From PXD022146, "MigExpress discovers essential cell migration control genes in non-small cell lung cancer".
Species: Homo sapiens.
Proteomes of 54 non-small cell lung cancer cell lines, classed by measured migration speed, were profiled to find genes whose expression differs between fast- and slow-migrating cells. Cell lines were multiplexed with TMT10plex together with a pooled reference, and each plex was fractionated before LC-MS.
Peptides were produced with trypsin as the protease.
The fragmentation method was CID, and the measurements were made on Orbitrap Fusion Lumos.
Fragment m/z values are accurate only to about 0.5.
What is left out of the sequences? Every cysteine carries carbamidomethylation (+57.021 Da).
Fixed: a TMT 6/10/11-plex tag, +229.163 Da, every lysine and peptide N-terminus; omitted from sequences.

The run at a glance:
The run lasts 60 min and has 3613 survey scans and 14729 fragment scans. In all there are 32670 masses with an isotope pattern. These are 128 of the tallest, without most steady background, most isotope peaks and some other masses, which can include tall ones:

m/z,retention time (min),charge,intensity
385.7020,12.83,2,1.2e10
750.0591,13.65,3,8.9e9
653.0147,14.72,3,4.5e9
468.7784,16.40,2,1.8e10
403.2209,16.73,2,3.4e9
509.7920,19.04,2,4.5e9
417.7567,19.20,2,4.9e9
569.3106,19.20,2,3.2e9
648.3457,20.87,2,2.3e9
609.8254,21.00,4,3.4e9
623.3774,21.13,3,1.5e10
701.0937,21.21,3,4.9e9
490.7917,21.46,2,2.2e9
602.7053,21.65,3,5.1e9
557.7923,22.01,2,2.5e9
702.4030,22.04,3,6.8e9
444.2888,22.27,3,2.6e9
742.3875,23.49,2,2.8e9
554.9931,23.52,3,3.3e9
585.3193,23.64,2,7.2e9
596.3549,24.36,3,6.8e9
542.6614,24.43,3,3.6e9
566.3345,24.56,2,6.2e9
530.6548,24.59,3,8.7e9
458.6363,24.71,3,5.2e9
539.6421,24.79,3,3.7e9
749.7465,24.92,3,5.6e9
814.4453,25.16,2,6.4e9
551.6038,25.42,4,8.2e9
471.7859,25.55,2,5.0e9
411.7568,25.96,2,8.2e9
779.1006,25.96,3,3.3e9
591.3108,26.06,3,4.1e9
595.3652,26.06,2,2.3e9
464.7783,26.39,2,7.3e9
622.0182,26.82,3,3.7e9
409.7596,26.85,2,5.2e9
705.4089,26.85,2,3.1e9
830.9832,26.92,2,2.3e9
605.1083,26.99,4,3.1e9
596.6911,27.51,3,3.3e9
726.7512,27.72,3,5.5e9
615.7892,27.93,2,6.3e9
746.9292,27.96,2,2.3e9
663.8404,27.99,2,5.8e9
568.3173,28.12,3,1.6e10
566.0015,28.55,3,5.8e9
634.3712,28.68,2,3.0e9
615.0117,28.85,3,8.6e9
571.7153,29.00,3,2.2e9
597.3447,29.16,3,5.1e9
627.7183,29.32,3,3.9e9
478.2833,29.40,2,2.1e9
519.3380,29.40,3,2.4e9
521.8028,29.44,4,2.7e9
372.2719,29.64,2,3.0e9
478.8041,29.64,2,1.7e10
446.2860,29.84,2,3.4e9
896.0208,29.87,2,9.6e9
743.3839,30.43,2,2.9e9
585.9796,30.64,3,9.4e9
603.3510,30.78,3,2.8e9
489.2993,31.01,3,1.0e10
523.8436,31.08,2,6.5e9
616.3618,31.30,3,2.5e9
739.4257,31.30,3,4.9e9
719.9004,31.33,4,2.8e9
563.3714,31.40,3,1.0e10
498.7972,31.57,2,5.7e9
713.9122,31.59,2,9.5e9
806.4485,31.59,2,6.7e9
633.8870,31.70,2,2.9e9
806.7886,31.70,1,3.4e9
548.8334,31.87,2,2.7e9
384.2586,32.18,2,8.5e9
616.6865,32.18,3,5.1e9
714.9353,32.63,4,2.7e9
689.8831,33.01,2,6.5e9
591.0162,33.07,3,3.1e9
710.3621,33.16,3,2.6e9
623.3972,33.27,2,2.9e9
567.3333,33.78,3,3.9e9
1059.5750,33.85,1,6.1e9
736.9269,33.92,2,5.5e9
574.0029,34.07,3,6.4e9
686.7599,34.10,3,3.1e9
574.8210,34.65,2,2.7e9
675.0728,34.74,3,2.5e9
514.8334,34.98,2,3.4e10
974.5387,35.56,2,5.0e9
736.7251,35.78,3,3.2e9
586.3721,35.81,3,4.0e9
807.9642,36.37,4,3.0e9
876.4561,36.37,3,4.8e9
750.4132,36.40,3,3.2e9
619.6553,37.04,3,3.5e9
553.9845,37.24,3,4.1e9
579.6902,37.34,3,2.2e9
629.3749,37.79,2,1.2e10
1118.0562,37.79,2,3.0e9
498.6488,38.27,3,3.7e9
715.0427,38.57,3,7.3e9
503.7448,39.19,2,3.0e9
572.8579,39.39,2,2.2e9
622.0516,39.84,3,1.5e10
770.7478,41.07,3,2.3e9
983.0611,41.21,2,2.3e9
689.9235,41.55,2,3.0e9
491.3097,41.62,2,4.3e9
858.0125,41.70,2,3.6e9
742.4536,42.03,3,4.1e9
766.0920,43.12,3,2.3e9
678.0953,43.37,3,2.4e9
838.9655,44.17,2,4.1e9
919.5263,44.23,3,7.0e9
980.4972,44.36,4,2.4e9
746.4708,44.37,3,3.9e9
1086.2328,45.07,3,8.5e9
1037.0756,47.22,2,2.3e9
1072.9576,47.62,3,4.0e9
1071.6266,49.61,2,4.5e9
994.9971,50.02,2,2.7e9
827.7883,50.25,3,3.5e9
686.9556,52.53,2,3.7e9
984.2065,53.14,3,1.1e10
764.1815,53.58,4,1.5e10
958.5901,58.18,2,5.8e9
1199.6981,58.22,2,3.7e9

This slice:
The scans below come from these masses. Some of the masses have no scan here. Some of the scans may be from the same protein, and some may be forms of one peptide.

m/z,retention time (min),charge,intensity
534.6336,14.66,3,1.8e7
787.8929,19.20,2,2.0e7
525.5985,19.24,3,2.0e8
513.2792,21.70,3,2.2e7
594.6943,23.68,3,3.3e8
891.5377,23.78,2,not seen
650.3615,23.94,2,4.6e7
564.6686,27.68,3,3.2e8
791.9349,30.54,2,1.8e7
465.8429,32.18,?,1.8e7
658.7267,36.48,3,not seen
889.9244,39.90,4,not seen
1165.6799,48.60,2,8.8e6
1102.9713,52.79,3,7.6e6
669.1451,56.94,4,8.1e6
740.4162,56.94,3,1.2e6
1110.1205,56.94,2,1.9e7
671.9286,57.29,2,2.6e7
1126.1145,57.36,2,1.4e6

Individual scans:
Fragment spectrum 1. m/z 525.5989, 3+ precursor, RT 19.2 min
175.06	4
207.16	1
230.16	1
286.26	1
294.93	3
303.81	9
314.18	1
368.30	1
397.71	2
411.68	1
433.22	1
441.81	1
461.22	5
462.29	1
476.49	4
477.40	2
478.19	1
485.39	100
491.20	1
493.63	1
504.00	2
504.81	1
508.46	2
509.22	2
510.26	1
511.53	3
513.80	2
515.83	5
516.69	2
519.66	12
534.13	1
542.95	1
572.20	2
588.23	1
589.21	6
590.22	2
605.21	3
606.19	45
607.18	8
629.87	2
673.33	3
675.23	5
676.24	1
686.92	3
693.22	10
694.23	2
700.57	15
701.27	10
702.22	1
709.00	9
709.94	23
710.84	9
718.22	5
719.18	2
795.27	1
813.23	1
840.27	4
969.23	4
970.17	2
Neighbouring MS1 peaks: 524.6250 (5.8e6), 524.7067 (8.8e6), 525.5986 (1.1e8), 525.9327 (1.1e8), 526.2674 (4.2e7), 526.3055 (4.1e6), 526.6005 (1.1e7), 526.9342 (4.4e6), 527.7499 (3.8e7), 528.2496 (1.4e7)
Interpretation: SSSDSFEQFRR (prob. 0.95)
From: Bromodomain-containing protein 4 (BRD4, O60885)
Explained peaks:
175.06	4 = y(1)
207.16	1 = unassigned
230.16	1 = unassigned
286.26	1 = unassigned
294.93	3 = unassigned
303.81	9 = y(4)²⁺ or b(4)²⁺
314.18	1 = unassigned
368.30	1 = unassigned
397.71	2 = unassigned
411.68	1 = unassigned
433.22	1 = unassigned
441.81	1 = unassigned
461.22	5 = y(3)-NH3
462.29	1 = y(3)-NH3+i
476.49	4 = unassigned
477.40	2 = unassigned
478.19	1 = unassigned
485.39	100 = y(7)²⁺ or b(7)²⁺
491.20	1 = unassigned
493.63	1 = unassigned
504.00	2 = unassigned
504.81	1 = unassigned
508.46	2 = unassigned
509.22	2 = unassigned
510.26	1 = unassigned
511.53	3 = unassigned
513.80	2 = unassigned
515.83	5 = unassigned
516.69	2 = unassigned
519.66	12 = precursor-H2O³⁺
534.13	1 = unassigned
542.95	1 = unassigned
572.20	2 = unassigned
588.23	1 = unassigned
589.21	6 = y(4)-NH3
590.22	2 = y(4)-NH3+i
605.21	3 = unassigned
606.19	45 = y(4) or b(4)
607.18	8 = unassigned
629.87	2 = y(10)²⁺
673.33	3 = unassigned
675.23	5 = b(5)-H2O
676.24	1 = b(5)-H2O+i
686.92	3 = unassigned
693.22	10 = b(5)
694.23	2 = b(5)+i
700.57	15 = b(10)²⁺
701.27	10 = unassigned
702.22	1 = unassigned
709.00	9 = unassigned
709.94	23 = unassigned
710.84	9 = unassigned
718.22	5 = y(5)-NH3
719.18	2 = y(5)-NH3+i
795.27	1 = unassigned
813.23	1 = unassigned
840.27	4 = b(6)
969.23	4 = b(7)
970.17	2 = b(7)+i

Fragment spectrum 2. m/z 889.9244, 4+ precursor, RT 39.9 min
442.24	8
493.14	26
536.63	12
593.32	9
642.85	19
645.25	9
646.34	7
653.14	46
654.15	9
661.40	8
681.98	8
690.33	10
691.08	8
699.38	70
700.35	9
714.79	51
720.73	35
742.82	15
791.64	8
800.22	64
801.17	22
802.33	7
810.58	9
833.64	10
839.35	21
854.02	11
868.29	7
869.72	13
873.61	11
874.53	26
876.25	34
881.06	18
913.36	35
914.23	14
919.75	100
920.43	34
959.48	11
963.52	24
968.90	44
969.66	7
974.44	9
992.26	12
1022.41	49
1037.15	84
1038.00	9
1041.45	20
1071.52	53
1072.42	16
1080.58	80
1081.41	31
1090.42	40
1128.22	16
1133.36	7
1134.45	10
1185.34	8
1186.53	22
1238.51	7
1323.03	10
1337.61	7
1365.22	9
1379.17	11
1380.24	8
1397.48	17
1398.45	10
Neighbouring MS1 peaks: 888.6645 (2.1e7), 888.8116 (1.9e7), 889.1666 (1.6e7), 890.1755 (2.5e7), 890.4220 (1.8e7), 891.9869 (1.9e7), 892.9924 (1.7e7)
Interpretation: AYNHLDELTAAHSLCFSPDGSQLFCGFNR (prob. 0.99)
From: Telomerase Cajal body protein 1 (WRAP53, Q9BUR4)
Explained peaks:
442.24	8 = unassigned
493.14	26 = y(4)
536.63	12 = b(7)²⁺
593.32	9 = b(8)²⁺ or y(10)²⁺
642.85	19 = b(15)³⁺
645.25	9 = unassigned
646.34	7 = unassigned
653.14	46 = y(5)
654.15	9 = y(5)+i
661.40	8 = unassigned
681.98	8 = unassigned
690.33	10 = unassigned
691.08	8 = unassigned
699.38	70 = y(12)²⁺
700.35	9 = unassigned
714.79	51 = b(11)²⁺
720.73	35 = b(17)³⁺
742.82	15 = y(13)²⁺
791.64	8 = y(21)³⁺ or b(19)³⁺
800.22	64 = y(6)
801.17	22 = y(6)+i
802.33	7 = unassigned
810.58	9 = b(20)³⁺
833.64	10 = unassigned
839.35	21 = b(21)³⁺
854.02	11 = unassigned
868.29	7 = unassigned
869.72	13 = unassigned
873.61	11 = unassigned
874.53	26 = b(14)-H2O²⁺
876.25	34 = unassigned
881.06	18 = unassigned
913.36	35 = y(7)
914.23	14 = y(7)+i
919.75	100 = b(23)³⁺
920.43	34 = unassigned
959.48	11 = unassigned
963.52	24 = b(15)²⁺
968.90	44 = b(24)³⁺
969.66	7 = unassigned
974.44	9 = unassigned
992.26	12 = unassigned
1022.41	49 = b(25)³⁺
1037.15	84 = b(16)²⁺
1038.00	9 = unassigned
1041.45	20 = y(8)
1071.52	53 = b(17)-H2O²⁺
1072.42	16 = unassigned
1080.58	80 = b(17)²⁺
1081.41	31 = unassigned
1090.42	40 = b(27)³⁺
1128.22	16 = unassigned
1133.36	7 = unassigned
1134.45	10 = unassigned
1185.34	8 = unassigned
1186.53	22 = y(21)²⁺ or b(19)²⁺
1238.51	7 = unassigned
1323.03	10 = b(22)²⁺
1337.61	7 = unassigned
1365.22	9 = y(24)²⁺
1379.17	11 = b(23)²⁺
1380.24	8 = unassigned
1397.48	17 = y(12)
1398.45	10 = y(12)+i

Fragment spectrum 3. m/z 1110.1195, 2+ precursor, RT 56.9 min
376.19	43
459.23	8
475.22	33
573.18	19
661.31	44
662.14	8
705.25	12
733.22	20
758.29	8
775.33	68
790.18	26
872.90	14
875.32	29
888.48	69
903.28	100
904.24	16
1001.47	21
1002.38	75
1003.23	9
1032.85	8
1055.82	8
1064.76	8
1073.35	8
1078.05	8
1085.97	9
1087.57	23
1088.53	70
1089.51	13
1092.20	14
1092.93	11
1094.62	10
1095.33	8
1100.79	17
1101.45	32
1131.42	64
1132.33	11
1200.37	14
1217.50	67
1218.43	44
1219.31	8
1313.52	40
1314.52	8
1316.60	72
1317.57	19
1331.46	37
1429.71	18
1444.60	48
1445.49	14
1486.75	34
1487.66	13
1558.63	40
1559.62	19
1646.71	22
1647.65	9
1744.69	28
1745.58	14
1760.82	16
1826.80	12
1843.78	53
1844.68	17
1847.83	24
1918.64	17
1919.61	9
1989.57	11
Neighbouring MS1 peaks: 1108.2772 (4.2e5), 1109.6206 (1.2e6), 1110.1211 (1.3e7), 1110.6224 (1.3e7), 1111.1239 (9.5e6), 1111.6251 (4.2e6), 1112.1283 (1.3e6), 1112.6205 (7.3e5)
Interpretation: AASNCGIVESILNWVK (prob. 0.99)
From: DNA topoisomerase 2-beta (TOP2B, Q02880)
Explained peaks:
376.19	43 = y(1)
459.23	8 = b(3)
475.22	33 = y(2)
573.18	19 = b(4)
661.31	44 = y(3)
662.14	8 = y(3)+i
705.25	12 = a(5)
733.22	20 = b(5)
758.29	8 = y(4)-NH3
775.33	68 = y(4)
790.18	26 = b(6)
872.90	14 = unassigned
875.32	29 = a(7)
888.48	69 = y(5)
903.28	100 = b(7)
904.24	16 = b(7)+i
1001.47	21 = y(6)
1002.38	75 = b(8)
1003.23	9 = b(8)+i
1032.85	8 = unassigned
1055.82	8 = unassigned
1064.76	8 = unassigned
1073.35	8 = unassigned
1078.05	8 = unassigned
1085.97	9 = unassigned
1087.57	23 = unassigned
1088.53	70 = y(7)
1089.51	13 = y(7)+i
1092.20	14 = unassigned
1092.93	11 = unassigned
1094.62	10 = unassigned
1095.33	8 = unassigned
1100.79	17 = precursor-H2O²⁺
1101.45	32 = unassigned
1131.42	64 = b(9)
1132.33	11 = b(9)+i
1200.37	14 = b(10)-H2O
1217.50	67 = y(8)
1218.43	44 = unassigned
1219.31	8 = unassigned
1313.52	40 = b(11)-H2O
1314.52	8 = unassigned
1316.60	72 = y(9)
1317.57	19 = y(9)+i
1331.46	37 = b(11)
1429.71	18 = y(10)
1444.60	48 = b(12)
1445.49	14 = b(12)+i
1486.75	34 = y(11)
1487.66	13 = y(11)+i
1558.63	40 = b(13)
1559.62	19 = b(13)+i
1646.71	22 = y(12)
1647.65	9 = y(12)+i
1744.69	28 = b(14)
1745.58	14 = b(14)+i
1760.82	16 = y(13)
1826.80	12 = b(15)-NH3
1843.78	53 = b(15)
1844.68	17 = b(15)+i
1847.83	24 = y(14)
1918.64	17 = unassigned
1919.61	9 = unassigned
1989.57	11 = unassigned

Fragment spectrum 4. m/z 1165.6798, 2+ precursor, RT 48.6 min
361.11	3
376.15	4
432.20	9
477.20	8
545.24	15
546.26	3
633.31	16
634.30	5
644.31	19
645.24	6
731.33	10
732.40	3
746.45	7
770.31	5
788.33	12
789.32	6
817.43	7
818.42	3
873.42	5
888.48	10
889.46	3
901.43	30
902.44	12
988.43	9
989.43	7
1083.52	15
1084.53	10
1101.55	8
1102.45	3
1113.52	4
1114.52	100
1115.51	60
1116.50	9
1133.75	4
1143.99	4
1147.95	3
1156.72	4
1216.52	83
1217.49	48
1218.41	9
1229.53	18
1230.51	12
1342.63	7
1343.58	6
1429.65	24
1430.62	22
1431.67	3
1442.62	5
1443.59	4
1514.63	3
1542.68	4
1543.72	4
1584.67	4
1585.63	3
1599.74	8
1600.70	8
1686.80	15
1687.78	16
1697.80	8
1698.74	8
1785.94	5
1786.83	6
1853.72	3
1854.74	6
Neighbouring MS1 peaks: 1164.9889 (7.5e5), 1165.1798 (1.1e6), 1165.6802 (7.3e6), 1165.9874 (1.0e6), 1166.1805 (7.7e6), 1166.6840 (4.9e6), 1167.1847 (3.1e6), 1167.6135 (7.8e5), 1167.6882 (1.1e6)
Interpretation: MALVSGISLDPEAAIGVTK (prob. 0.99)
From: Syntaxin-16 (STX16, O14662)
Explained peaks:
361.11	3 = b(1)
376.15	4 = y(1)
432.20	9 = b(2)
477.20	8 = y(2)
545.24	15 = b(3)
546.26	3 = b(3)+i
633.31	16 = y(4)
634.30	5 = y(4)+i
644.31	19 = b(4)
645.24	6 = b(4)+i
731.33	10 = b(5)
732.40	3 = b(5)+i
746.45	7 = y(5)
770.31	5 = b(6)-H2O
788.33	12 = b(6)
789.32	6 = b(6)+i
817.43	7 = y(6)
818.42	3 = y(6)+i
873.42	5 = a(7)
888.48	10 = y(7)
889.46	3 = y(7)+i
901.43	30 = b(7)
902.44	12 = b(7)+i
988.43	9 = b(8)
989.43	7 = b(8)+i
1083.52	15 = b(9)-H2O
1084.53	10 = b(9)-H2O+i
1101.55	8 = b(9)
1102.45	3 = b(9)+i
1113.52	4 = unassigned
1114.52	100 = y(9)
1115.51	60 = y(9)+i
1116.50	9 = unassigned
1133.75	4 = unassigned
1143.99	4 = unassigned
1147.95	3 = unassigned
1156.72	4 = precursor-H2O²⁺
1216.52	83 = b(10)
1217.49	48 = b(10)+i
1218.41	9 = unassigned
1229.53	18 = y(10)
1230.51	12 = y(10)+i
1342.63	7 = y(11)
1343.58	6 = y(11)+i
1429.65	24 = y(12)
1430.62	22 = y(12)+i
1431.67	3 = unassigned
1442.62	5 = b(12)
1443.59	4 = b(12)+i
1514.63	3 = unassigned
1542.68	4 = y(13)
1543.72	4 = y(13)+i
1584.67	4 = b(14)
1585.63	3 = b(14)+i
1599.74	8 = y(14)
1600.70	8 = y(14)+i
1686.80	15 = y(15)
1687.78	16 = y(15)+i
1697.80	8 = b(15)
1698.74	8 = b(15)+i
1785.94	5 = y(16)
1786.83	6 = y(16)+i
1853.72	3 = unassigned
1854.74	6 = unassigned

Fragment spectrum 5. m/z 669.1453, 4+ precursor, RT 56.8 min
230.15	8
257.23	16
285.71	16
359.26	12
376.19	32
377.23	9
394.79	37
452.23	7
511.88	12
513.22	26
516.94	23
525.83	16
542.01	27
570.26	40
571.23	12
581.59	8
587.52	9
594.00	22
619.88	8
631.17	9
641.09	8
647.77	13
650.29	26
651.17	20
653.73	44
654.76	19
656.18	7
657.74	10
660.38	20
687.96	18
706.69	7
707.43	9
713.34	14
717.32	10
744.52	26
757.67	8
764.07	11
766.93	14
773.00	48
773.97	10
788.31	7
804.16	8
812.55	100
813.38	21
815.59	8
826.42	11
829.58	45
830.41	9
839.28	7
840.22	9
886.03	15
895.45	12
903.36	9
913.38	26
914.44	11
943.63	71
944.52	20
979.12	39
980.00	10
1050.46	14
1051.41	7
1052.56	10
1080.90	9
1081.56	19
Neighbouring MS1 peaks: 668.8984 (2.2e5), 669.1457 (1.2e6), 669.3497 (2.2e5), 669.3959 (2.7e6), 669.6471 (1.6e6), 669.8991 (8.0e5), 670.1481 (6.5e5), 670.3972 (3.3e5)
Interpretation: LLQELSHPNIIGLLDAFGHK (prob. 0.99)
From: Cyclin-dependent kinase 7 (CDK7, P50613)
Explained peaks:
230.15	8 = unassigned
257.23	16 = y(2)²⁺
285.71	16 = y(3)²⁺
359.26	12 = y(4)²⁺ or y(1)-NH3
376.19	32 = y(1)
377.23	9 = y(1)+i
394.79	37 = y(5)²⁺
452.23	7 = y(6)²⁺
511.88	12 = unassigned
513.22	26 = y(2)
516.94	23 = unassigned
525.83	16 = b(7)²⁺
542.01	27 = unassigned
570.26	40 = y(3)
571.23	12 = y(3)+i
581.59	8 = unassigned
587.52	9 = unassigned
594.00	22 = y(9)²⁺
619.88	8 = unassigned
631.17	9 = unassigned
641.09	8 = unassigned
647.77	13 = unassigned
650.29	26 = y(10)²⁺
651.17	20 = unassigned
653.73	44 = unassigned
654.76	19 = unassigned
656.18	7 = unassigned
657.74	10 = unassigned
660.38	20 = unassigned
687.96	18 = b(10)²⁺
706.69	7 = y(11)²⁺
707.43	9 = unassigned
713.34	14 = b(4)
717.32	10 = y(4)
744.52	26 = b(11)²⁺
757.67	8 = unassigned
764.07	11 = y(12)²⁺ or b(12)-H2O²⁺
766.93	14 = b(19)³⁺
773.00	48 = b(12)²⁺
773.97	10 = unassigned
788.31	7 = y(5)
804.16	8 = unassigned
812.55	100 = y(13)²⁺
813.38	21 = unassigned
815.59	8 = unassigned
826.42	11 = b(5)
829.58	45 = b(13)²⁺
830.41	9 = unassigned
839.28	7 = unassigned
840.22	9 = unassigned
886.03	15 = b(14)²⁺
895.45	12 = b(6)-H2O
903.36	9 = y(6)
913.38	26 = b(6)
914.44	11 = b(6)+i
943.63	71 = b(15)²⁺
944.52	20 = unassigned
979.12	39 = b(16)²⁺
980.00	10 = unassigned
1050.46	14 = b(7)
1051.41	7 = b(7)+i
1052.56	10 = b(17)²⁺
1080.90	9 = b(18)²⁺
1081.56	19 = unassigned

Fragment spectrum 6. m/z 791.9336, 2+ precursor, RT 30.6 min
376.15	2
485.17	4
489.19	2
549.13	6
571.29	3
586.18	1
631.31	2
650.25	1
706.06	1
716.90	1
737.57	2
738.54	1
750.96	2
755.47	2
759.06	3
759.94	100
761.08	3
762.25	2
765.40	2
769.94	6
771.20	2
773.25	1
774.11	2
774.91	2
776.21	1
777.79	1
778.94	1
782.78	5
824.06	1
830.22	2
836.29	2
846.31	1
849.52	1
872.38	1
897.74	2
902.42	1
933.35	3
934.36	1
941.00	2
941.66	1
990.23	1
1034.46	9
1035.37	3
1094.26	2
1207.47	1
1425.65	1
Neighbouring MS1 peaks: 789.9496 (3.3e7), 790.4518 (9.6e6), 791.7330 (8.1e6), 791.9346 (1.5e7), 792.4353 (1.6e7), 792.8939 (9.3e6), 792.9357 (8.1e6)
Interpretation: GM[Oxidation]DTPAFELK (prob. 0.90)
From: Histidine--tRNA ligase, mitochondrial (HARS2, P49590)
Explained peaks:
376.15	2 = y(1)
485.17	4 = unassigned
489.19	2 = y(2)
549.13	6 = b(3)
571.29	3 = unassigned
586.18	1 = unassigned
631.31	2 = unassigned
650.25	1 = unassigned
706.06	1 = unassigned
716.90	1 = unassigned
737.57	2 = unassigned
738.54	1 = unassigned
750.96	2 = unassigned
755.47	2 = unassigned
759.06	3 = unassigned
759.94	100 = unassigned
761.08	3 = unassigned
762.25	2 = unassigned
765.40	2 = unassigned
769.94	6 = unassigned
771.20	2 = unassigned
773.25	1 = unassigned
774.11	2 = unassigned
774.91	2 = unassigned
776.21	1 = unassigned
777.79	1 = unassigned
778.94	1 = unassigned
782.78	5 = precursor-H2O²⁺
824.06	1 = unassigned
830.22	2 = unassigned
836.29	2 = unassigned
846.31	1 = unassigned
849.52	1 = unassigned
872.38	1 = unassigned
897.74	2 = unassigned
902.42	1 = unassigned
933.35	3 = y(6)
934.36	1 = y(6)+i
941.00	2 = unassigned
941.66	1 = unassigned
990.23	1 = unassigned
1034.46	9 = y(7)
1035.37	3 = y(7)+i
1094.26	2 = b(8)
1207.47	1 = b(9)
1425.65	1 = unassigned

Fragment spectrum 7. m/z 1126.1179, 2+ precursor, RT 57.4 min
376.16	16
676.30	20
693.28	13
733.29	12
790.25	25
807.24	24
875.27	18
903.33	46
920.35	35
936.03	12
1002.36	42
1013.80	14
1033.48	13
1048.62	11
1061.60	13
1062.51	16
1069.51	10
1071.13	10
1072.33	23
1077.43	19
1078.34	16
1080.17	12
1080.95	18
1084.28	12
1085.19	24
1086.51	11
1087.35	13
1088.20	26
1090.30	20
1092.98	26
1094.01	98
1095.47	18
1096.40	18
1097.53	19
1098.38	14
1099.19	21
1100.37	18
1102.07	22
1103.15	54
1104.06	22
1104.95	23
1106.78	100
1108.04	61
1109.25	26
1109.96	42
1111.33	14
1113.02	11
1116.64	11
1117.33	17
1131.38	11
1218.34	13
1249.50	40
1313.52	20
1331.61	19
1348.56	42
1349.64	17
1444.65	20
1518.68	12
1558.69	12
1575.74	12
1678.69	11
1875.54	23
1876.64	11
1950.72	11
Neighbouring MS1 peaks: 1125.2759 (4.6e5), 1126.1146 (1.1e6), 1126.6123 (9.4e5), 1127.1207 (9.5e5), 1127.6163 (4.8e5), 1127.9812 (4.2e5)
Compared with scan 3, the neutral mass is about 32.00 Da heavier. Recurring here: that scan's b(5), b(6), b(7), b(8), b(9), b(13) and y(1). Shifted by that mass: scan 3's y(3) to 693.28, y(4) to 807.24, y(5) to 920.35, y(6) to 1033.48, y(8) to 1249.50.
Interpretation: AASNCGIVESILNW[Dioxidation]VK (prob. 0.90)
From: DNA topoisomerase 2-beta (TOP2B, Q02880)
Explained peaks:
376.16	16 = y(1)
676.30	20 = y(3)-NH3
693.28	13 = y(3)
733.29	12 = b(5)
790.25	25 = b(6)
807.24	24 = y(4)
875.27	18 = a(7)
903.33	46 = b(7)
920.35	35 = y(5)
936.03	12 = unassigned
1002.36	42 = b(8)
1013.80	14 = unassigned
1033.48	13 = y(6)
1048.62	11 = unassigned
1061.60	13 = unassigned
1062.51	16 = unassigned
1069.51	10 = unassigned
1071.13	10 = unassigned
1072.33	23 = unassigned
1077.43	19 = unassigned
1078.34	16 = unassigned
1080.17	12 = unassigned
1080.95	18 = unassigned
1084.28	12 = unassigned
1085.19	24 = unassigned
1086.51	11 = unassigned
1087.35	13 = unassigned
1088.20	26 = unassigned
1090.30	20 = unassigned
1092.98	26 = unassigned
1094.01	98 = unassigned
1095.47	18 = unassigned
1096.40	18 = unassigned
1097.53	19 = unassigned
1098.38	14 = unassigned
1099.19	21 = unassigned
1100.37	18 = unassigned
1102.07	22 = unassigned
1103.15	54 = unassigned
1104.06	22 = unassigned
1104.95	23 = unassigned
1106.78	100 = unassigned
1108.04	61 = unassigned
1109.25	26 = unassigned
1109.96	42 = unassigned
1111.33	14 = unassigned
1113.02	11 = unassigned
1116.64	11 = unassigned
1117.33	17 = unassigned
1131.38	11 = b(9)
1218.34	13 = b(10)
1249.50	40 = y(8)
1313.52	20 = b(11)-H2O
1331.61	19 = y(9)-NH3 or b(11)
1348.56	42 = y(9)
1349.64	17 = y(9)+i
1444.65	20 = b(12) or y(10)-NH3
1518.68	12 = y(11)
1558.69	12 = b(13)
1575.74	12 = unassigned
1678.69	11 = y(12)
1875.54	23 = unassigned
1876.64	11 = unassigned
1950.72	11 = y(15)

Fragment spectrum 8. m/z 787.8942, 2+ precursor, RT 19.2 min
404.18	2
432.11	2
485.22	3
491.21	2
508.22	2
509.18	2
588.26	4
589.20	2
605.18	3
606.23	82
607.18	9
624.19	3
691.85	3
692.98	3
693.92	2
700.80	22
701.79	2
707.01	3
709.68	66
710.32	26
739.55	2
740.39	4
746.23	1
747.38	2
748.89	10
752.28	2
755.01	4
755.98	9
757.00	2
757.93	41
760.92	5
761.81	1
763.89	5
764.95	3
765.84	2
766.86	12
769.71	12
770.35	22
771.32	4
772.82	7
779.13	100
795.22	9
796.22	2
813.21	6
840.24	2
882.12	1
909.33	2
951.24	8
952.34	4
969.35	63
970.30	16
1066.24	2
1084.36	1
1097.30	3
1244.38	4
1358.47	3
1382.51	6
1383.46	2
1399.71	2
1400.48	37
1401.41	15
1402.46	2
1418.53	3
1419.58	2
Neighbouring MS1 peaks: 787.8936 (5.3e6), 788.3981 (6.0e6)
Interpretation: SSSDSFEQFRR (prob. 0.99)
From: Bromodomain-containing protein 4 (BRD4, O60885)
Explained peaks:
404.18	2 = b(2)
432.11	2 = unassigned
485.22	3 = y(7)²⁺
491.21	2 = b(3)
508.22	2 = unassigned
509.18	2 = unassigned
588.26	4 = unassigned
589.20	2 = unassigned
605.18	3 = unassigned
606.23	82 = y(4) or b(4)
607.18	9 = unassigned
624.19	3 = unassigned
691.85	3 = unassigned
692.98	3 = unassigned
693.92	2 = unassigned
700.80	22 = b(10)²⁺
701.79	2 = unassigned
707.01	3 = unassigned
709.68	66 = unassigned
710.32	26 = unassigned
739.55	2 = unassigned
740.39	4 = unassigned
746.23	1 = unassigned
747.38	2 = unassigned
748.89	10 = unassigned
752.28	2 = unassigned
755.01	4 = unassigned
755.98	9 = unassigned
757.00	2 = unassigned
757.93	41 = unassigned
760.92	5 = unassigned
761.81	1 = unassigned
763.89	5 = unassigned
764.95	3 = unassigned
765.84	2 = unassigned
766.86	12 = unassigned
769.71	12 = unassigned
770.35	22 = unassigned
771.32	4 = unassigned
772.82	7 = unassigned
779.13	100 = precursor-H2O²⁺
795.22	9 = unassigned
796.22	2 = unassigned
813.21	6 = unassigned
840.24	2 = b(6)
882.12	1 = unassigned
909.33	2 = unassigned
951.24	8 = unassigned
952.34	4 = unassigned
969.35	63 = y(7)
970.30	16 = y(7)+i
1066.24	2 = unassigned
1084.36	1 = unassigned
1097.30	3 = b(8)
1244.38	4 = b(9)
1358.47	3 = unassigned
1382.51	6 = b(10)-H2O
1383.46	2 = unassigned
1399.71	2 = unassigned
1400.48	37 = b(10)
1401.41	15 = b(10)+i
1402.46	2 = unassigned
1418.53	3 = unassigned
1419.58	2 = unassigned

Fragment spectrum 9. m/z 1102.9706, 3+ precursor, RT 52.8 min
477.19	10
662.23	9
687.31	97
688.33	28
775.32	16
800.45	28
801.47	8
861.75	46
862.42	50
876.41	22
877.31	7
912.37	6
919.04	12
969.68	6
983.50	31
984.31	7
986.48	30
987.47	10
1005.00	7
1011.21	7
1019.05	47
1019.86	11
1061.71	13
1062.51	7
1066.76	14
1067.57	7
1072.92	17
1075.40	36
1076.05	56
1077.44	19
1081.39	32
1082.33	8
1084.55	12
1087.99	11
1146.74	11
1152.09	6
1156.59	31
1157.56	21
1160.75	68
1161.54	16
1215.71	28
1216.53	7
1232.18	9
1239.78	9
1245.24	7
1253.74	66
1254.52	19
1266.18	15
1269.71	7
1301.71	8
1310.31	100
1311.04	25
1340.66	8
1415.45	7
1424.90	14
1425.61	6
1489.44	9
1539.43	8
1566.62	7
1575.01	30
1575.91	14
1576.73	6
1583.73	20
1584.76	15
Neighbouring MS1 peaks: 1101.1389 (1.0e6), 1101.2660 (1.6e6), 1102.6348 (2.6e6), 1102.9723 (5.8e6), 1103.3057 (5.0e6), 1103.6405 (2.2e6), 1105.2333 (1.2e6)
Interpretation: VEGFLTPNKYDNEAIGLWLPLTK at M+1 (prob. 0.99)
From: Lysine-specific demethylase 3A (KDM3A, Q9Y4C1)
Explained peaks:
477.19	10 = y(2)
662.23	9 = b(4)
687.31	97 = y(4)
688.33	28 = y(4)+i
775.32	16 = b(5)
800.45	28 = y(5)
801.47	8 = y(5)+i
861.75	46 = unassigned
862.42	50 = b(11)²⁺
876.41	22 = b(6)
877.31	7 = b(6)+i
912.37	6 = unassigned
919.04	12 = b(12)²⁺
969.68	6 = unassigned
983.50	31 = b(13)²⁺
984.31	7 = unassigned
986.48	30 = y(6)
987.47	10 = y(6)+i
1005.00	7 = unassigned
1011.21	7 = unassigned
1019.05	47 = b(14)²⁺
1019.86	11 = unassigned
1061.71	13 = unassigned
1062.51	7 = unassigned
1066.76	14 = unassigned
1067.57	7 = unassigned
1072.92	17 = unassigned
1075.40	36 = unassigned
1076.05	56 = b(15)²⁺
1077.44	19 = unassigned
1081.39	32 = unassigned
1082.33	8 = unassigned
1084.55	12 = unassigned
1087.99	11 = unassigned
1146.74	11 = unassigned
1152.09	6 = unassigned
1156.59	31 = y(8)
1157.56	21 = y(8)+i
1160.75	68 = b(17)²⁺
1161.54	16 = unassigned
1215.71	28 = y(17)²⁺
1216.53	7 = unassigned
1232.18	9 = unassigned
1239.78	9 = unassigned
1245.24	7 = unassigned
1253.74	66 = b(18)²⁺
1254.52	19 = unassigned
1266.18	15 = y(18)²⁺
1269.71	7 = y(9)
1301.71	8 = unassigned
1310.31	100 = b(19)²⁺
1311.04	25 = unassigned
1340.66	8 = y(10)
1415.45	7 = unassigned
1424.90	14 = y(21)²⁺
1425.61	6 = unassigned
1489.44	9 = y(22)²⁺
1539.43	8 = unassigned
1566.62	7 = unassigned
1575.01	30 = unassigned
1575.91	14 = unassigned
1576.73	6 = unassigned
1583.73	20 = y(12)
1584.76	15 = y(12)+i

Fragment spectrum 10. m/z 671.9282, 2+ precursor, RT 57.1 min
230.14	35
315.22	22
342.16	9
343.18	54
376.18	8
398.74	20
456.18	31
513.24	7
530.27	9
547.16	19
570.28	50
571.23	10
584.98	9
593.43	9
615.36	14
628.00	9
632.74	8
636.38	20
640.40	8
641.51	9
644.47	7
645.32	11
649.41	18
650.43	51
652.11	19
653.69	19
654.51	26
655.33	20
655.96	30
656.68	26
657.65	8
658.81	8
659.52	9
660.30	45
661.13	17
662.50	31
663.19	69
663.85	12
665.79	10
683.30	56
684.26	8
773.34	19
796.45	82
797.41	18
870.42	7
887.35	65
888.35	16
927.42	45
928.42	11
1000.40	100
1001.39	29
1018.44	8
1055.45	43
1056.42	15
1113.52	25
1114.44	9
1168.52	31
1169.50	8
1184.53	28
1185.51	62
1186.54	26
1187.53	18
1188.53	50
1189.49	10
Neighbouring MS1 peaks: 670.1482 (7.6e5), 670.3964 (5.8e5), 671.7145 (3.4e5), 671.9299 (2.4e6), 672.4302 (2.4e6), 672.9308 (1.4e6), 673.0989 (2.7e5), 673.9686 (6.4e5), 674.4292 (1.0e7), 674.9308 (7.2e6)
Interpretation: LLNILMQLR (prob. 0.99)
From: SWI/SNF-related matrix-associated actin-dependent regulator of chromatin subfamily A member 5 (SMARCA5, O60264) (or a close relative)
Explained peaks:
230.14	35 = unassigned
315.22	22 = a(1)
342.16	9 = unassigned
343.18	54 = b(1)
376.18	8 = unassigned
398.74	20 = unassigned
456.18	31 = b(2)
513.24	7 = unassigned
530.27	9 = unassigned
547.16	19 = y(4)
570.28	50 = b(3)
571.23	10 = b(3)+i
584.98	9 = unassigned
593.43	9 = unassigned
615.36	14 = unassigned
628.00	9 = unassigned
632.74	8 = unassigned
636.38	20 = unassigned
640.40	8 = unassigned
641.51	9 = unassigned
644.47	7 = unassigned
645.32	11 = unassigned
649.41	18 = unassigned
650.43	51 = unassigned
652.11	19 = unassigned
653.69	19 = unassigned
654.51	26 = unassigned
655.33	20 = unassigned
655.96	30 = unassigned
656.68	26 = unassigned
657.65	8 = unassigned
658.81	8 = unassigned
659.52	9 = unassigned
660.30	45 = y(5)
661.13	17 = y(5)+i
662.50	31 = unassigned
663.19	69 = precursor-H2O²⁺
663.85	12 = unassigned
665.79	10 = unassigned
683.30	56 = b(4)
684.26	8 = b(4)+i
773.34	19 = y(6)
796.45	82 = b(5)
797.41	18 = b(5)+i
870.42	7 = y(7)-NH3
887.35	65 = y(7)
888.35	16 = y(7)+i
927.42	45 = b(6)
928.42	11 = b(6)+i
1000.40	100 = y(8)
1001.39	29 = y(8)+i
1018.44	8 = unassigned
1055.45	43 = b(7)
1056.42	15 = b(7)+i
1113.52	25 = unassigned
1114.44	9 = unassigned
1168.52	31 = b(8)
1169.50	8 = b(8)+i
1184.53	28 = unassigned
1185.51	62 = unassigned
1186.54	26 = unassigned
1187.53	18 = unassigned
1188.53	50 = unassigned
1189.49	10 = unassigned

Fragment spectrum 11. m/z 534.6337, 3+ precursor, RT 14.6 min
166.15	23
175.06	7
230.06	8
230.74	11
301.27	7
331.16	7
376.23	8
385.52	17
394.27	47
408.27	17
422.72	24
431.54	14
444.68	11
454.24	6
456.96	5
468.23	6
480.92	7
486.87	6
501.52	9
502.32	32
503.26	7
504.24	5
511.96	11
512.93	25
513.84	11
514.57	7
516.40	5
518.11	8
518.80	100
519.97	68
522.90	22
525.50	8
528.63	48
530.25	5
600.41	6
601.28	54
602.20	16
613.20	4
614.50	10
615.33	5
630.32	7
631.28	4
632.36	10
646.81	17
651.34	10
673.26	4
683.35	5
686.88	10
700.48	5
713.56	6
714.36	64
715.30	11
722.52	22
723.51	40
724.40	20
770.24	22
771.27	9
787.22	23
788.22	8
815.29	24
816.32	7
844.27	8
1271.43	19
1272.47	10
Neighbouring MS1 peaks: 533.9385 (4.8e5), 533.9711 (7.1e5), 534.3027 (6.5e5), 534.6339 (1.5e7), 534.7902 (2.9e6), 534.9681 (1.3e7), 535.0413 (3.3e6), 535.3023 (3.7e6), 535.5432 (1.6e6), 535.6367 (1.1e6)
Interpretation: ATGAALTPTEERR (prob. 0.99)
From: Unconventional myosin-IXb (MYO9B, Q13459)
Explained peaks:
166.15	23 = y(2)²⁺
175.06	7 = y(1)
230.06	8 = unassigned
230.74	11 = y(3)²⁺
301.27	7 = unassigned
331.16	7 = y(2)
376.23	8 = unassigned
385.52	17 = unassigned
394.27	47 = y(6)²⁺
408.27	17 = b(7)²⁺
422.72	24 = unassigned
431.54	14 = unassigned
444.68	11 = y(7)²⁺
454.24	6 = unassigned
456.96	5 = b(8)²⁺
468.23	6 = unassigned
480.92	7 = unassigned
486.87	6 = unassigned
501.52	9 = y(8)²⁺
502.32	32 = unassigned
503.26	7 = unassigned
504.24	5 = unassigned
511.96	11 = unassigned
512.93	25 = unassigned
513.84	11 = unassigned
514.57	7 = unassigned
516.40	5 = unassigned
518.11	8 = unassigned
518.80	100 = unassigned
519.97	68 = unassigned
522.90	22 = unassigned
525.50	8 = unassigned
528.63	48 = precursor-H2O³⁺
530.25	5 = b(4)
600.41	6 = unassigned
601.28	54 = b(5)
602.20	16 = b(5)+i
613.20	4 = unassigned
614.50	10 = unassigned
615.33	5 = unassigned
630.32	7 = unassigned
631.28	4 = unassigned
632.36	10 = unassigned
646.81	17 = unassigned
651.34	10 = y(12)²⁺
673.26	4 = y(5)-NH3
683.35	5 = unassigned
686.88	10 = unassigned
700.48	5 = unassigned
713.56	6 = unassigned
714.36	64 = b(12)²⁺ or b(6)
715.30	11 = unassigned
722.52	22 = unassigned
723.51	40 = unassigned
724.40	20 = unassigned
770.24	22 = y(6)-NH3
771.27	9 = y(6)-NH3+i
787.22	23 = y(6)
788.22	8 = y(6)+i
815.29	24 = b(7)
816.32	7 = b(7)+i
844.27	8 = unassigned
1271.43	19 = b(11)
1272.47	10 = b(11)+i

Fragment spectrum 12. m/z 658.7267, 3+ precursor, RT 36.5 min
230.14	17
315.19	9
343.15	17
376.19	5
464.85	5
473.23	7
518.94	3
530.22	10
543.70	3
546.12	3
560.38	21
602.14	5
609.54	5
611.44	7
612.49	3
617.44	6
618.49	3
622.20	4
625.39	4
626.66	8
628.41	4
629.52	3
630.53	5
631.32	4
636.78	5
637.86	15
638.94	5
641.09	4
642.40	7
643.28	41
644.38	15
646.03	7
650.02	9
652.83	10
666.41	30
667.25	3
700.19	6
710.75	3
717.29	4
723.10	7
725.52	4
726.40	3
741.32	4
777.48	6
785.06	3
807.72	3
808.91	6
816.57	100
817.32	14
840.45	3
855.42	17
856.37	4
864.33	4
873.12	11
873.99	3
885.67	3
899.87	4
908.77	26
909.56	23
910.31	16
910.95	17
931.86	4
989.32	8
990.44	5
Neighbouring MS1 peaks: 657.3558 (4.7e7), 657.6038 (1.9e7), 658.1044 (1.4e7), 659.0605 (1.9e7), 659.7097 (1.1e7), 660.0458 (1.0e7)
Interpretation: LPNYFVRPDLGPK (prob. 0.99)
From: Lysine-specific demethylase 3A (KDM3A, Q9Y4C1)
Explained peaks:
230.14	17 = unassigned
315.19	9 = a(1)
343.15	17 = b(1)
376.19	5 = y(1)
464.85	5 = unassigned
473.23	7 = y(2)
518.94	3 = unassigned
530.22	10 = y(3)
543.70	3 = unassigned
546.12	3 = unassigned
560.38	21 = b(7)²⁺
602.14	5 = unassigned
609.54	5 = unassigned
611.44	7 = unassigned
612.49	3 = unassigned
617.44	6 = unassigned
618.49	3 = unassigned
622.20	4 = unassigned
625.39	4 = unassigned
626.66	8 = unassigned
628.41	4 = unassigned
629.52	3 = unassigned
630.53	5 = unassigned
631.32	4 = unassigned
636.78	5 = unassigned
637.86	15 = unassigned
638.94	5 = unassigned
641.09	4 = unassigned
642.40	7 = unassigned
643.28	41 = y(4)
644.38	15 = y(4)+i
646.03	7 = unassigned
650.02	9 = unassigned
652.83	10 = precursor-H2O³⁺
666.41	30 = b(9)²⁺
667.25	3 = unassigned
700.19	6 = unassigned
710.75	3 = unassigned
717.29	4 = b(4)
723.10	7 = unassigned
725.52	4 = unassigned
726.40	3 = unassigned
741.32	4 = y(5)-NH3
777.48	6 = unassigned
785.06	3 = unassigned
807.72	3 = unassigned
808.91	6 = unassigned
816.57	100 = y(12)²⁺
817.32	14 = unassigned
840.45	3 = unassigned
855.42	17 = y(6)
856.37	4 = y(6)+i
864.33	4 = b(5)
873.12	11 = unassigned
873.99	3 = unassigned
885.67	3 = unassigned
899.87	4 = unassigned
908.77	26 = unassigned
909.56	23 = unassigned
910.31	16 = unassigned
910.95	17 = unassigned
931.86	4 = unassigned
989.32	8 = unassigned
990.44	5 = unassigned

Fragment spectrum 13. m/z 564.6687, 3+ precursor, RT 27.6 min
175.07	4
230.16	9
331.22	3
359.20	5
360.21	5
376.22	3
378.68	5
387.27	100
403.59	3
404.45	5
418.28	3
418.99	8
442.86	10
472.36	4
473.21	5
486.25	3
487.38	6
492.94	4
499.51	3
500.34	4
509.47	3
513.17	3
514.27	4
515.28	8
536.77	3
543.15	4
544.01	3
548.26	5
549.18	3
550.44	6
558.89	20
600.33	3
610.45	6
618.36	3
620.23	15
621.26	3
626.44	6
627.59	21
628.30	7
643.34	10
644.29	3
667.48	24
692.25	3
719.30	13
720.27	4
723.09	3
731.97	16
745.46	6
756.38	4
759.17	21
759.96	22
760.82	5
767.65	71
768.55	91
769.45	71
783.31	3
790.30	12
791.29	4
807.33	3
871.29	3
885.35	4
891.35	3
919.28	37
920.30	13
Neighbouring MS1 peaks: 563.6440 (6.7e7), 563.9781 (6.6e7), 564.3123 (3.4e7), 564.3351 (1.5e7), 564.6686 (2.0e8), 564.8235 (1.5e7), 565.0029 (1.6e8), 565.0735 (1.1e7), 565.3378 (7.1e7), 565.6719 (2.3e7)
Interpretation: ENFVAEIQKR (prob. 0.99)
From: Histidine--tRNA ligase, mitochondrial (HARS2, P49590)
Explained peaks:
175.07	4 = y(1)
230.16	9 = unassigned
331.22	3 = unassigned
359.20	5 = b(1)
360.21	5 = unassigned
376.22	3 = unassigned
378.68	5 = unassigned
387.27	100 = unassigned
403.59	3 = unassigned
404.45	5 = unassigned
418.28	3 = unassigned
418.99	8 = unassigned
442.86	10 = y(5)-H2O²⁺
472.36	4 = unassigned
473.21	5 = b(2)
486.25	3 = unassigned
487.38	6 = y(6)²⁺
492.94	4 = unassigned
499.51	3 = unassigned
500.34	4 = unassigned
509.47	3 = unassigned
513.17	3 = unassigned
514.27	4 = unassigned
515.28	8 = y(2)-NH3
536.77	3 = y(7)²⁺
543.15	4 = unassigned
544.01	3 = unassigned
548.26	5 = unassigned
549.18	3 = unassigned
550.44	6 = unassigned
558.89	20 = precursor-H2O³⁺
600.33	3 = unassigned
610.45	6 = y(8)²⁺
618.36	3 = unassigned
620.23	15 = b(3)
621.26	3 = b(3)+i
626.44	6 = unassigned
627.59	21 = unassigned
628.30	7 = unassigned
643.34	10 = y(3)-NH3
644.29	3 = y(3)-NH3+i
667.48	24 = y(9)²⁺
692.25	3 = unassigned
719.30	13 = b(4)
720.27	4 = b(4)+i
723.09	3 = unassigned
731.97	16 = unassigned
745.46	6 = unassigned
756.38	4 = unassigned
759.17	21 = b(9)²⁺
759.96	22 = unassigned
760.82	5 = unassigned
767.65	71 = unassigned
768.55	91 = unassigned
769.45	71 = unassigned
783.31	3 = unassigned
790.30	12 = b(5)
791.29	4 = b(5)+i
807.33	3 = unassigned
871.29	3 = unassigned
885.35	4 = unassigned
891.35	3 = unassigned
919.28	37 = b(6)
920.30	13 = b(6)+i

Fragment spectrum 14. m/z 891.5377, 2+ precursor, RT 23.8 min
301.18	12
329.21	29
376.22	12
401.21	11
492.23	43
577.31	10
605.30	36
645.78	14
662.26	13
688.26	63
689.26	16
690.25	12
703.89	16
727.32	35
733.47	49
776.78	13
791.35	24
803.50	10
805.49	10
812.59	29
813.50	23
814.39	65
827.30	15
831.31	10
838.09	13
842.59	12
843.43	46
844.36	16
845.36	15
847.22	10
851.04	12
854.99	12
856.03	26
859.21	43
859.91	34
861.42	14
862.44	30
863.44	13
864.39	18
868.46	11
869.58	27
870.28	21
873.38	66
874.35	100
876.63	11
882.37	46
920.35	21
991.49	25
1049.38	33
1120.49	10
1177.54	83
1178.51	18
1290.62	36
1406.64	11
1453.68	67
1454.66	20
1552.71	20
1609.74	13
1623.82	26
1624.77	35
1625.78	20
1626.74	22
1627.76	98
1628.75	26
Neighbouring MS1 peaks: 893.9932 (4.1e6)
Interpretation: VYIGEEEKK (prob. 0.99)
From: Phosphatidylinositol 5-phosphate 4-kinase type-2 gamma (PIP4K2C, Q8TBX8)
Explained peaks:
301.18	12 = a(1)
329.21	29 = b(1)
376.22	12 = y(1)
401.21	11 = unassigned
492.23	43 = b(2)
577.31	10 = a(3)
605.30	36 = b(3)
645.78	14 = y(7)²⁺
662.26	13 = b(4)
688.26	63 = unassigned
689.26	16 = unassigned
690.25	12 = unassigned
703.89	16 = b(8)²⁺
727.32	35 = y(8)²⁺
733.47	49 = y(2)
776.78	13 = unassigned
791.35	24 = b(5)
803.50	10 = unassigned
805.49	10 = unassigned
812.59	29 = unassigned
813.50	23 = unassigned
814.39	65 = unassigned
827.30	15 = unassigned
831.31	10 = unassigned
838.09	13 = unassigned
842.59	12 = unassigned
843.43	46 = unassigned
844.36	16 = unassigned
845.36	15 = unassigned
847.22	10 = unassigned
851.04	12 = unassigned
854.99	12 = unassigned
856.03	26 = unassigned
859.21	43 = unassigned
859.91	34 = unassigned
861.42	14 = unassigned
862.44	30 = y(3)
863.44	13 = y(3)+i
864.39	18 = unassigned
868.46	11 = unassigned
869.58	27 = unassigned
870.28	21 = unassigned
873.38	66 = unassigned
874.35	100 = unassigned
876.63	11 = unassigned
882.37	46 = precursor-H2O²⁺
920.35	21 = b(6)
991.49	25 = y(4)
1049.38	33 = b(7)
1120.49	10 = y(5)
1177.54	83 = y(6)
1178.51	18 = y(6)+i
1290.62	36 = y(7)
1406.64	11 = b(8)
1453.68	67 = y(8)
1454.66	20 = y(8)+i
1552.71	20 = unassigned
1609.74	13 = unassigned
1623.82	26 = unassigned
1624.77	35 = unassigned
1625.78	20 = unassigned
1626.74	22 = unassigned
1627.76	98 = unassigned
1628.75	26 = unassigned

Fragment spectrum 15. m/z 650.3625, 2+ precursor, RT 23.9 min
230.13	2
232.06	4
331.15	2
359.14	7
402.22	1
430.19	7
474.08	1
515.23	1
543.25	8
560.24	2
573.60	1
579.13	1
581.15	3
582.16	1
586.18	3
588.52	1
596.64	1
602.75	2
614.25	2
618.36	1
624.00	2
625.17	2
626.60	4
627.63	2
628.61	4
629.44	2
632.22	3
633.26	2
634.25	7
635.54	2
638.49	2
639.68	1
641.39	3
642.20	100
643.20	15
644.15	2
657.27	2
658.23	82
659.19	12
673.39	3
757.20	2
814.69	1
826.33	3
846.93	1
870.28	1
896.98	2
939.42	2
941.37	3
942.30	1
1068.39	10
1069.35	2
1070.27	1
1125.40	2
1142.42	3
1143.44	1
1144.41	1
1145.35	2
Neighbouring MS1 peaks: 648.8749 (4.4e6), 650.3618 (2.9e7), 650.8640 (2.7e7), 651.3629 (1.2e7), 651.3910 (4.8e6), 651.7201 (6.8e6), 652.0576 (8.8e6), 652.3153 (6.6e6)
Interpretation: EAIDPALEGR (prob. 0.99)
From: Cadherin-related family member 2 (CDHR2, Q9BYE9)
Explained peaks:
230.13	2 = unassigned
232.06	4 = y(2)
331.15	2 = unassigned
359.14	7 = b(1)
402.22	1 = unassigned
430.19	7 = b(2)
474.08	1 = unassigned
515.23	1 = unassigned
543.25	8 = b(3)
560.24	2 = unassigned
573.60	1 = unassigned
579.13	1 = unassigned
581.15	3 = unassigned
582.16	1 = unassigned
586.18	3 = unassigned
588.52	1 = unassigned
596.64	1 = unassigned
602.75	2 = unassigned
614.25	2 = unassigned
618.36	1 = unassigned
624.00	2 = unassigned
625.17	2 = y(6)-NH3
626.60	4 = unassigned
627.63	2 = unassigned
628.61	4 = unassigned
629.44	2 = unassigned
632.22	3 = unassigned
633.26	2 = unassigned
634.25	7 = unassigned
635.54	2 = unassigned
638.49	2 = unassigned
639.68	1 = unassigned
641.39	3 = precursor-H2O²⁺
642.20	100 = y(6)
643.20	15 = y(6)+i
644.15	2 = unassigned
657.27	2 = unassigned
658.23	82 = b(4)
659.19	12 = b(4)+i
673.39	3 = unassigned
757.20	2 = y(7)
814.69	1 = unassigned
826.33	3 = b(6)
846.93	1 = unassigned
870.28	1 = unassigned
896.98	2 = unassigned
939.42	2 = b(7)
941.37	3 = y(9)
942.30	1 = y(9)+i
1068.39	10 = b(8)
1069.35	2 = b(8)+i
1070.27	1 = unassigned
1125.40	2 = unassigned
1142.42	3 = unassigned
1143.44	1 = unassigned
1144.41	1 = unassigned
1145.35	2 = unassigned

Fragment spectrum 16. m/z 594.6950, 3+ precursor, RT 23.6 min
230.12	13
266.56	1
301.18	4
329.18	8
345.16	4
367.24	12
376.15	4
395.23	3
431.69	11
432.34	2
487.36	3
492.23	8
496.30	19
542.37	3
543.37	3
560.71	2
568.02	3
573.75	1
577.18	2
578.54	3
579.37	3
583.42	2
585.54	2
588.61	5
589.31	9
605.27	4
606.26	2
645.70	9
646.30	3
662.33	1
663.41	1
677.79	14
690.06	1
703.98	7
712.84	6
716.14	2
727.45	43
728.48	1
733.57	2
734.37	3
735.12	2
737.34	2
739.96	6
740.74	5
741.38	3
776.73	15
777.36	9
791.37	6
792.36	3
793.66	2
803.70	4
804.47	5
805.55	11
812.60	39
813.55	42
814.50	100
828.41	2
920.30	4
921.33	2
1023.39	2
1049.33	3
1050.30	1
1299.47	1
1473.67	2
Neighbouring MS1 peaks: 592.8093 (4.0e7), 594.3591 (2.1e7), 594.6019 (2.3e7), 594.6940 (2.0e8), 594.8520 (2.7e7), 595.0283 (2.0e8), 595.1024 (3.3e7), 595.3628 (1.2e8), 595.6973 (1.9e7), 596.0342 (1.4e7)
The same neutral mass as scan 14, at another charge and at about the same time. The peaks in common include scan 14's b(4), b(5), b(6), b(7), b(8)²⁺, y(1), y(7)²⁺ and y(8)²⁺.
Interpretation: VYIGEEEKK (prob. 0.99)
From: Phosphatidylinositol 5-phosphate 4-kinase type-2 gamma (PIP4K2C, Q8TBX8)
Explained peaks:
230.12	13 = unassigned
266.56	1 = unassigned
301.18	4 = a(1)
329.18	8 = b(1)
345.16	4 = unassigned
367.24	12 = y(2)²⁺
376.15	4 = y(1)
395.23	3 = unassigned
431.69	11 = y(3)²⁺
432.34	2 = unassigned
487.36	3 = y(4)-H2O²⁺
492.23	8 = b(2)
496.30	19 = y(4)²⁺
542.37	3 = unassigned
543.37	3 = unassigned
560.71	2 = unassigned
568.02	3 = unassigned
573.75	1 = unassigned
577.18	2 = unassigned
578.54	3 = unassigned
579.37	3 = unassigned
583.42	2 = unassigned
585.54	2 = unassigned
588.61	5 = precursor-H2O³⁺
589.31	9 = y(6)²⁺
605.27	4 = b(3)
606.26	2 = b(3)+i
645.70	9 = y(7)²⁺
646.30	3 = unassigned
662.33	1 = b(4)
663.41	1 = unassigned
677.79	14 = unassigned
690.06	1 = unassigned
703.98	7 = b(8)²⁺
712.84	6 = unassigned
716.14	2 = unassigned
727.45	43 = y(8)²⁺
728.48	1 = unassigned
733.57	2 = unassigned
734.37	3 = unassigned
735.12	2 = unassigned
737.34	2 = unassigned
739.96	6 = unassigned
740.74	5 = unassigned
741.38	3 = unassigned
776.73	15 = unassigned
777.36	9 = unassigned
791.37	6 = b(5)
792.36	3 = b(5)+i
793.66	2 = unassigned
803.70	4 = unassigned
804.47	5 = unassigned
805.55	11 = unassigned
812.60	39 = unassigned
813.55	42 = unassigned
814.50	100 = unassigned
828.41	2 = unassigned
920.30	4 = b(6)
921.33	2 = b(6)+i
1023.39	2 = unassigned
1049.33	3 = b(7)
1050.30	1 = b(7)+i
1299.47	1 = unassigned
1473.67	2 = unassigned

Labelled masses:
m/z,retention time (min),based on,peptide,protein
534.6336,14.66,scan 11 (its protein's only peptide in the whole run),ATGAALTPTEERR,MYO9B (rests on one peptide)
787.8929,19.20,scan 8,SSSDSFEQFRR,BRD4
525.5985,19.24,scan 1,SSSDSFEQFRR,BRD4
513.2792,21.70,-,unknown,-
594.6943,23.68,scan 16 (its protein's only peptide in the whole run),VYIGEEEKK,PIP4K2C (rests on one peptide)
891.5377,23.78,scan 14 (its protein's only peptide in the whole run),VYIGEEEKK,PIP4K2C (rests on one peptide)
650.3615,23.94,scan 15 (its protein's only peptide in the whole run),EAIDPALEGR,CDHR2 (rests on one peptide)
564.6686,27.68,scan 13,ENFVAEIQKR,HARS2
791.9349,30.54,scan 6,GM[Oxidation]DTPAFELK,HARS2
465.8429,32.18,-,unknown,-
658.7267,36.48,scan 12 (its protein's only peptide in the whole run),LPNYFVRPDLGPK,KDM3A (rests on one peptide)
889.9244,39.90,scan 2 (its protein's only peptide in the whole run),AYNHLDELTAAHSLCFSPDGSQLFCGFNR,WRAP53 (rests on one peptide)
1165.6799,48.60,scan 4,MALVSGISLDPEAAIGVTK,STX16
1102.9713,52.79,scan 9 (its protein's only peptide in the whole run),VEGFLTPNKYDNEAIGLWLPLTK at M+1,KDM3A (rests on one peptide)
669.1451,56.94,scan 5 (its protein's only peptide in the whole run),LLQELSHPNIIGLLDAFGHK,CDK7 (rests on one peptide)
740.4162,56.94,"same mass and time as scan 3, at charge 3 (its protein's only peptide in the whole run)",AASNCGIVESILNWVK,TOP2B (rests on one peptide)
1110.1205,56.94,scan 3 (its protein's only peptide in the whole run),AASNCGIVESILNWVK,TOP2B (rests on one peptide)
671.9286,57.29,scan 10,LLNILMQLR,SMARCA5 (or a close relative)
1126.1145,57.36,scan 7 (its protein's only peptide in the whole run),AASNCGIVESILNW[Dioxidation]VK,TOP2B (rests on one peptide)

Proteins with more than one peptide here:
- Scans 6 and 13: 2 peptides of Histidine--tRNA ligase, mitochondrial (HARS2, P49590). These scans cover residues 92-101 and 493-502 of its 506 residues.
- Scans 9 and 12: 2 peptides of Lysine-specific demethylase 3A (KDM3A, Q9Y4C1). These scans cover residues 586-608 and 1087-1099 of its 1321 residues.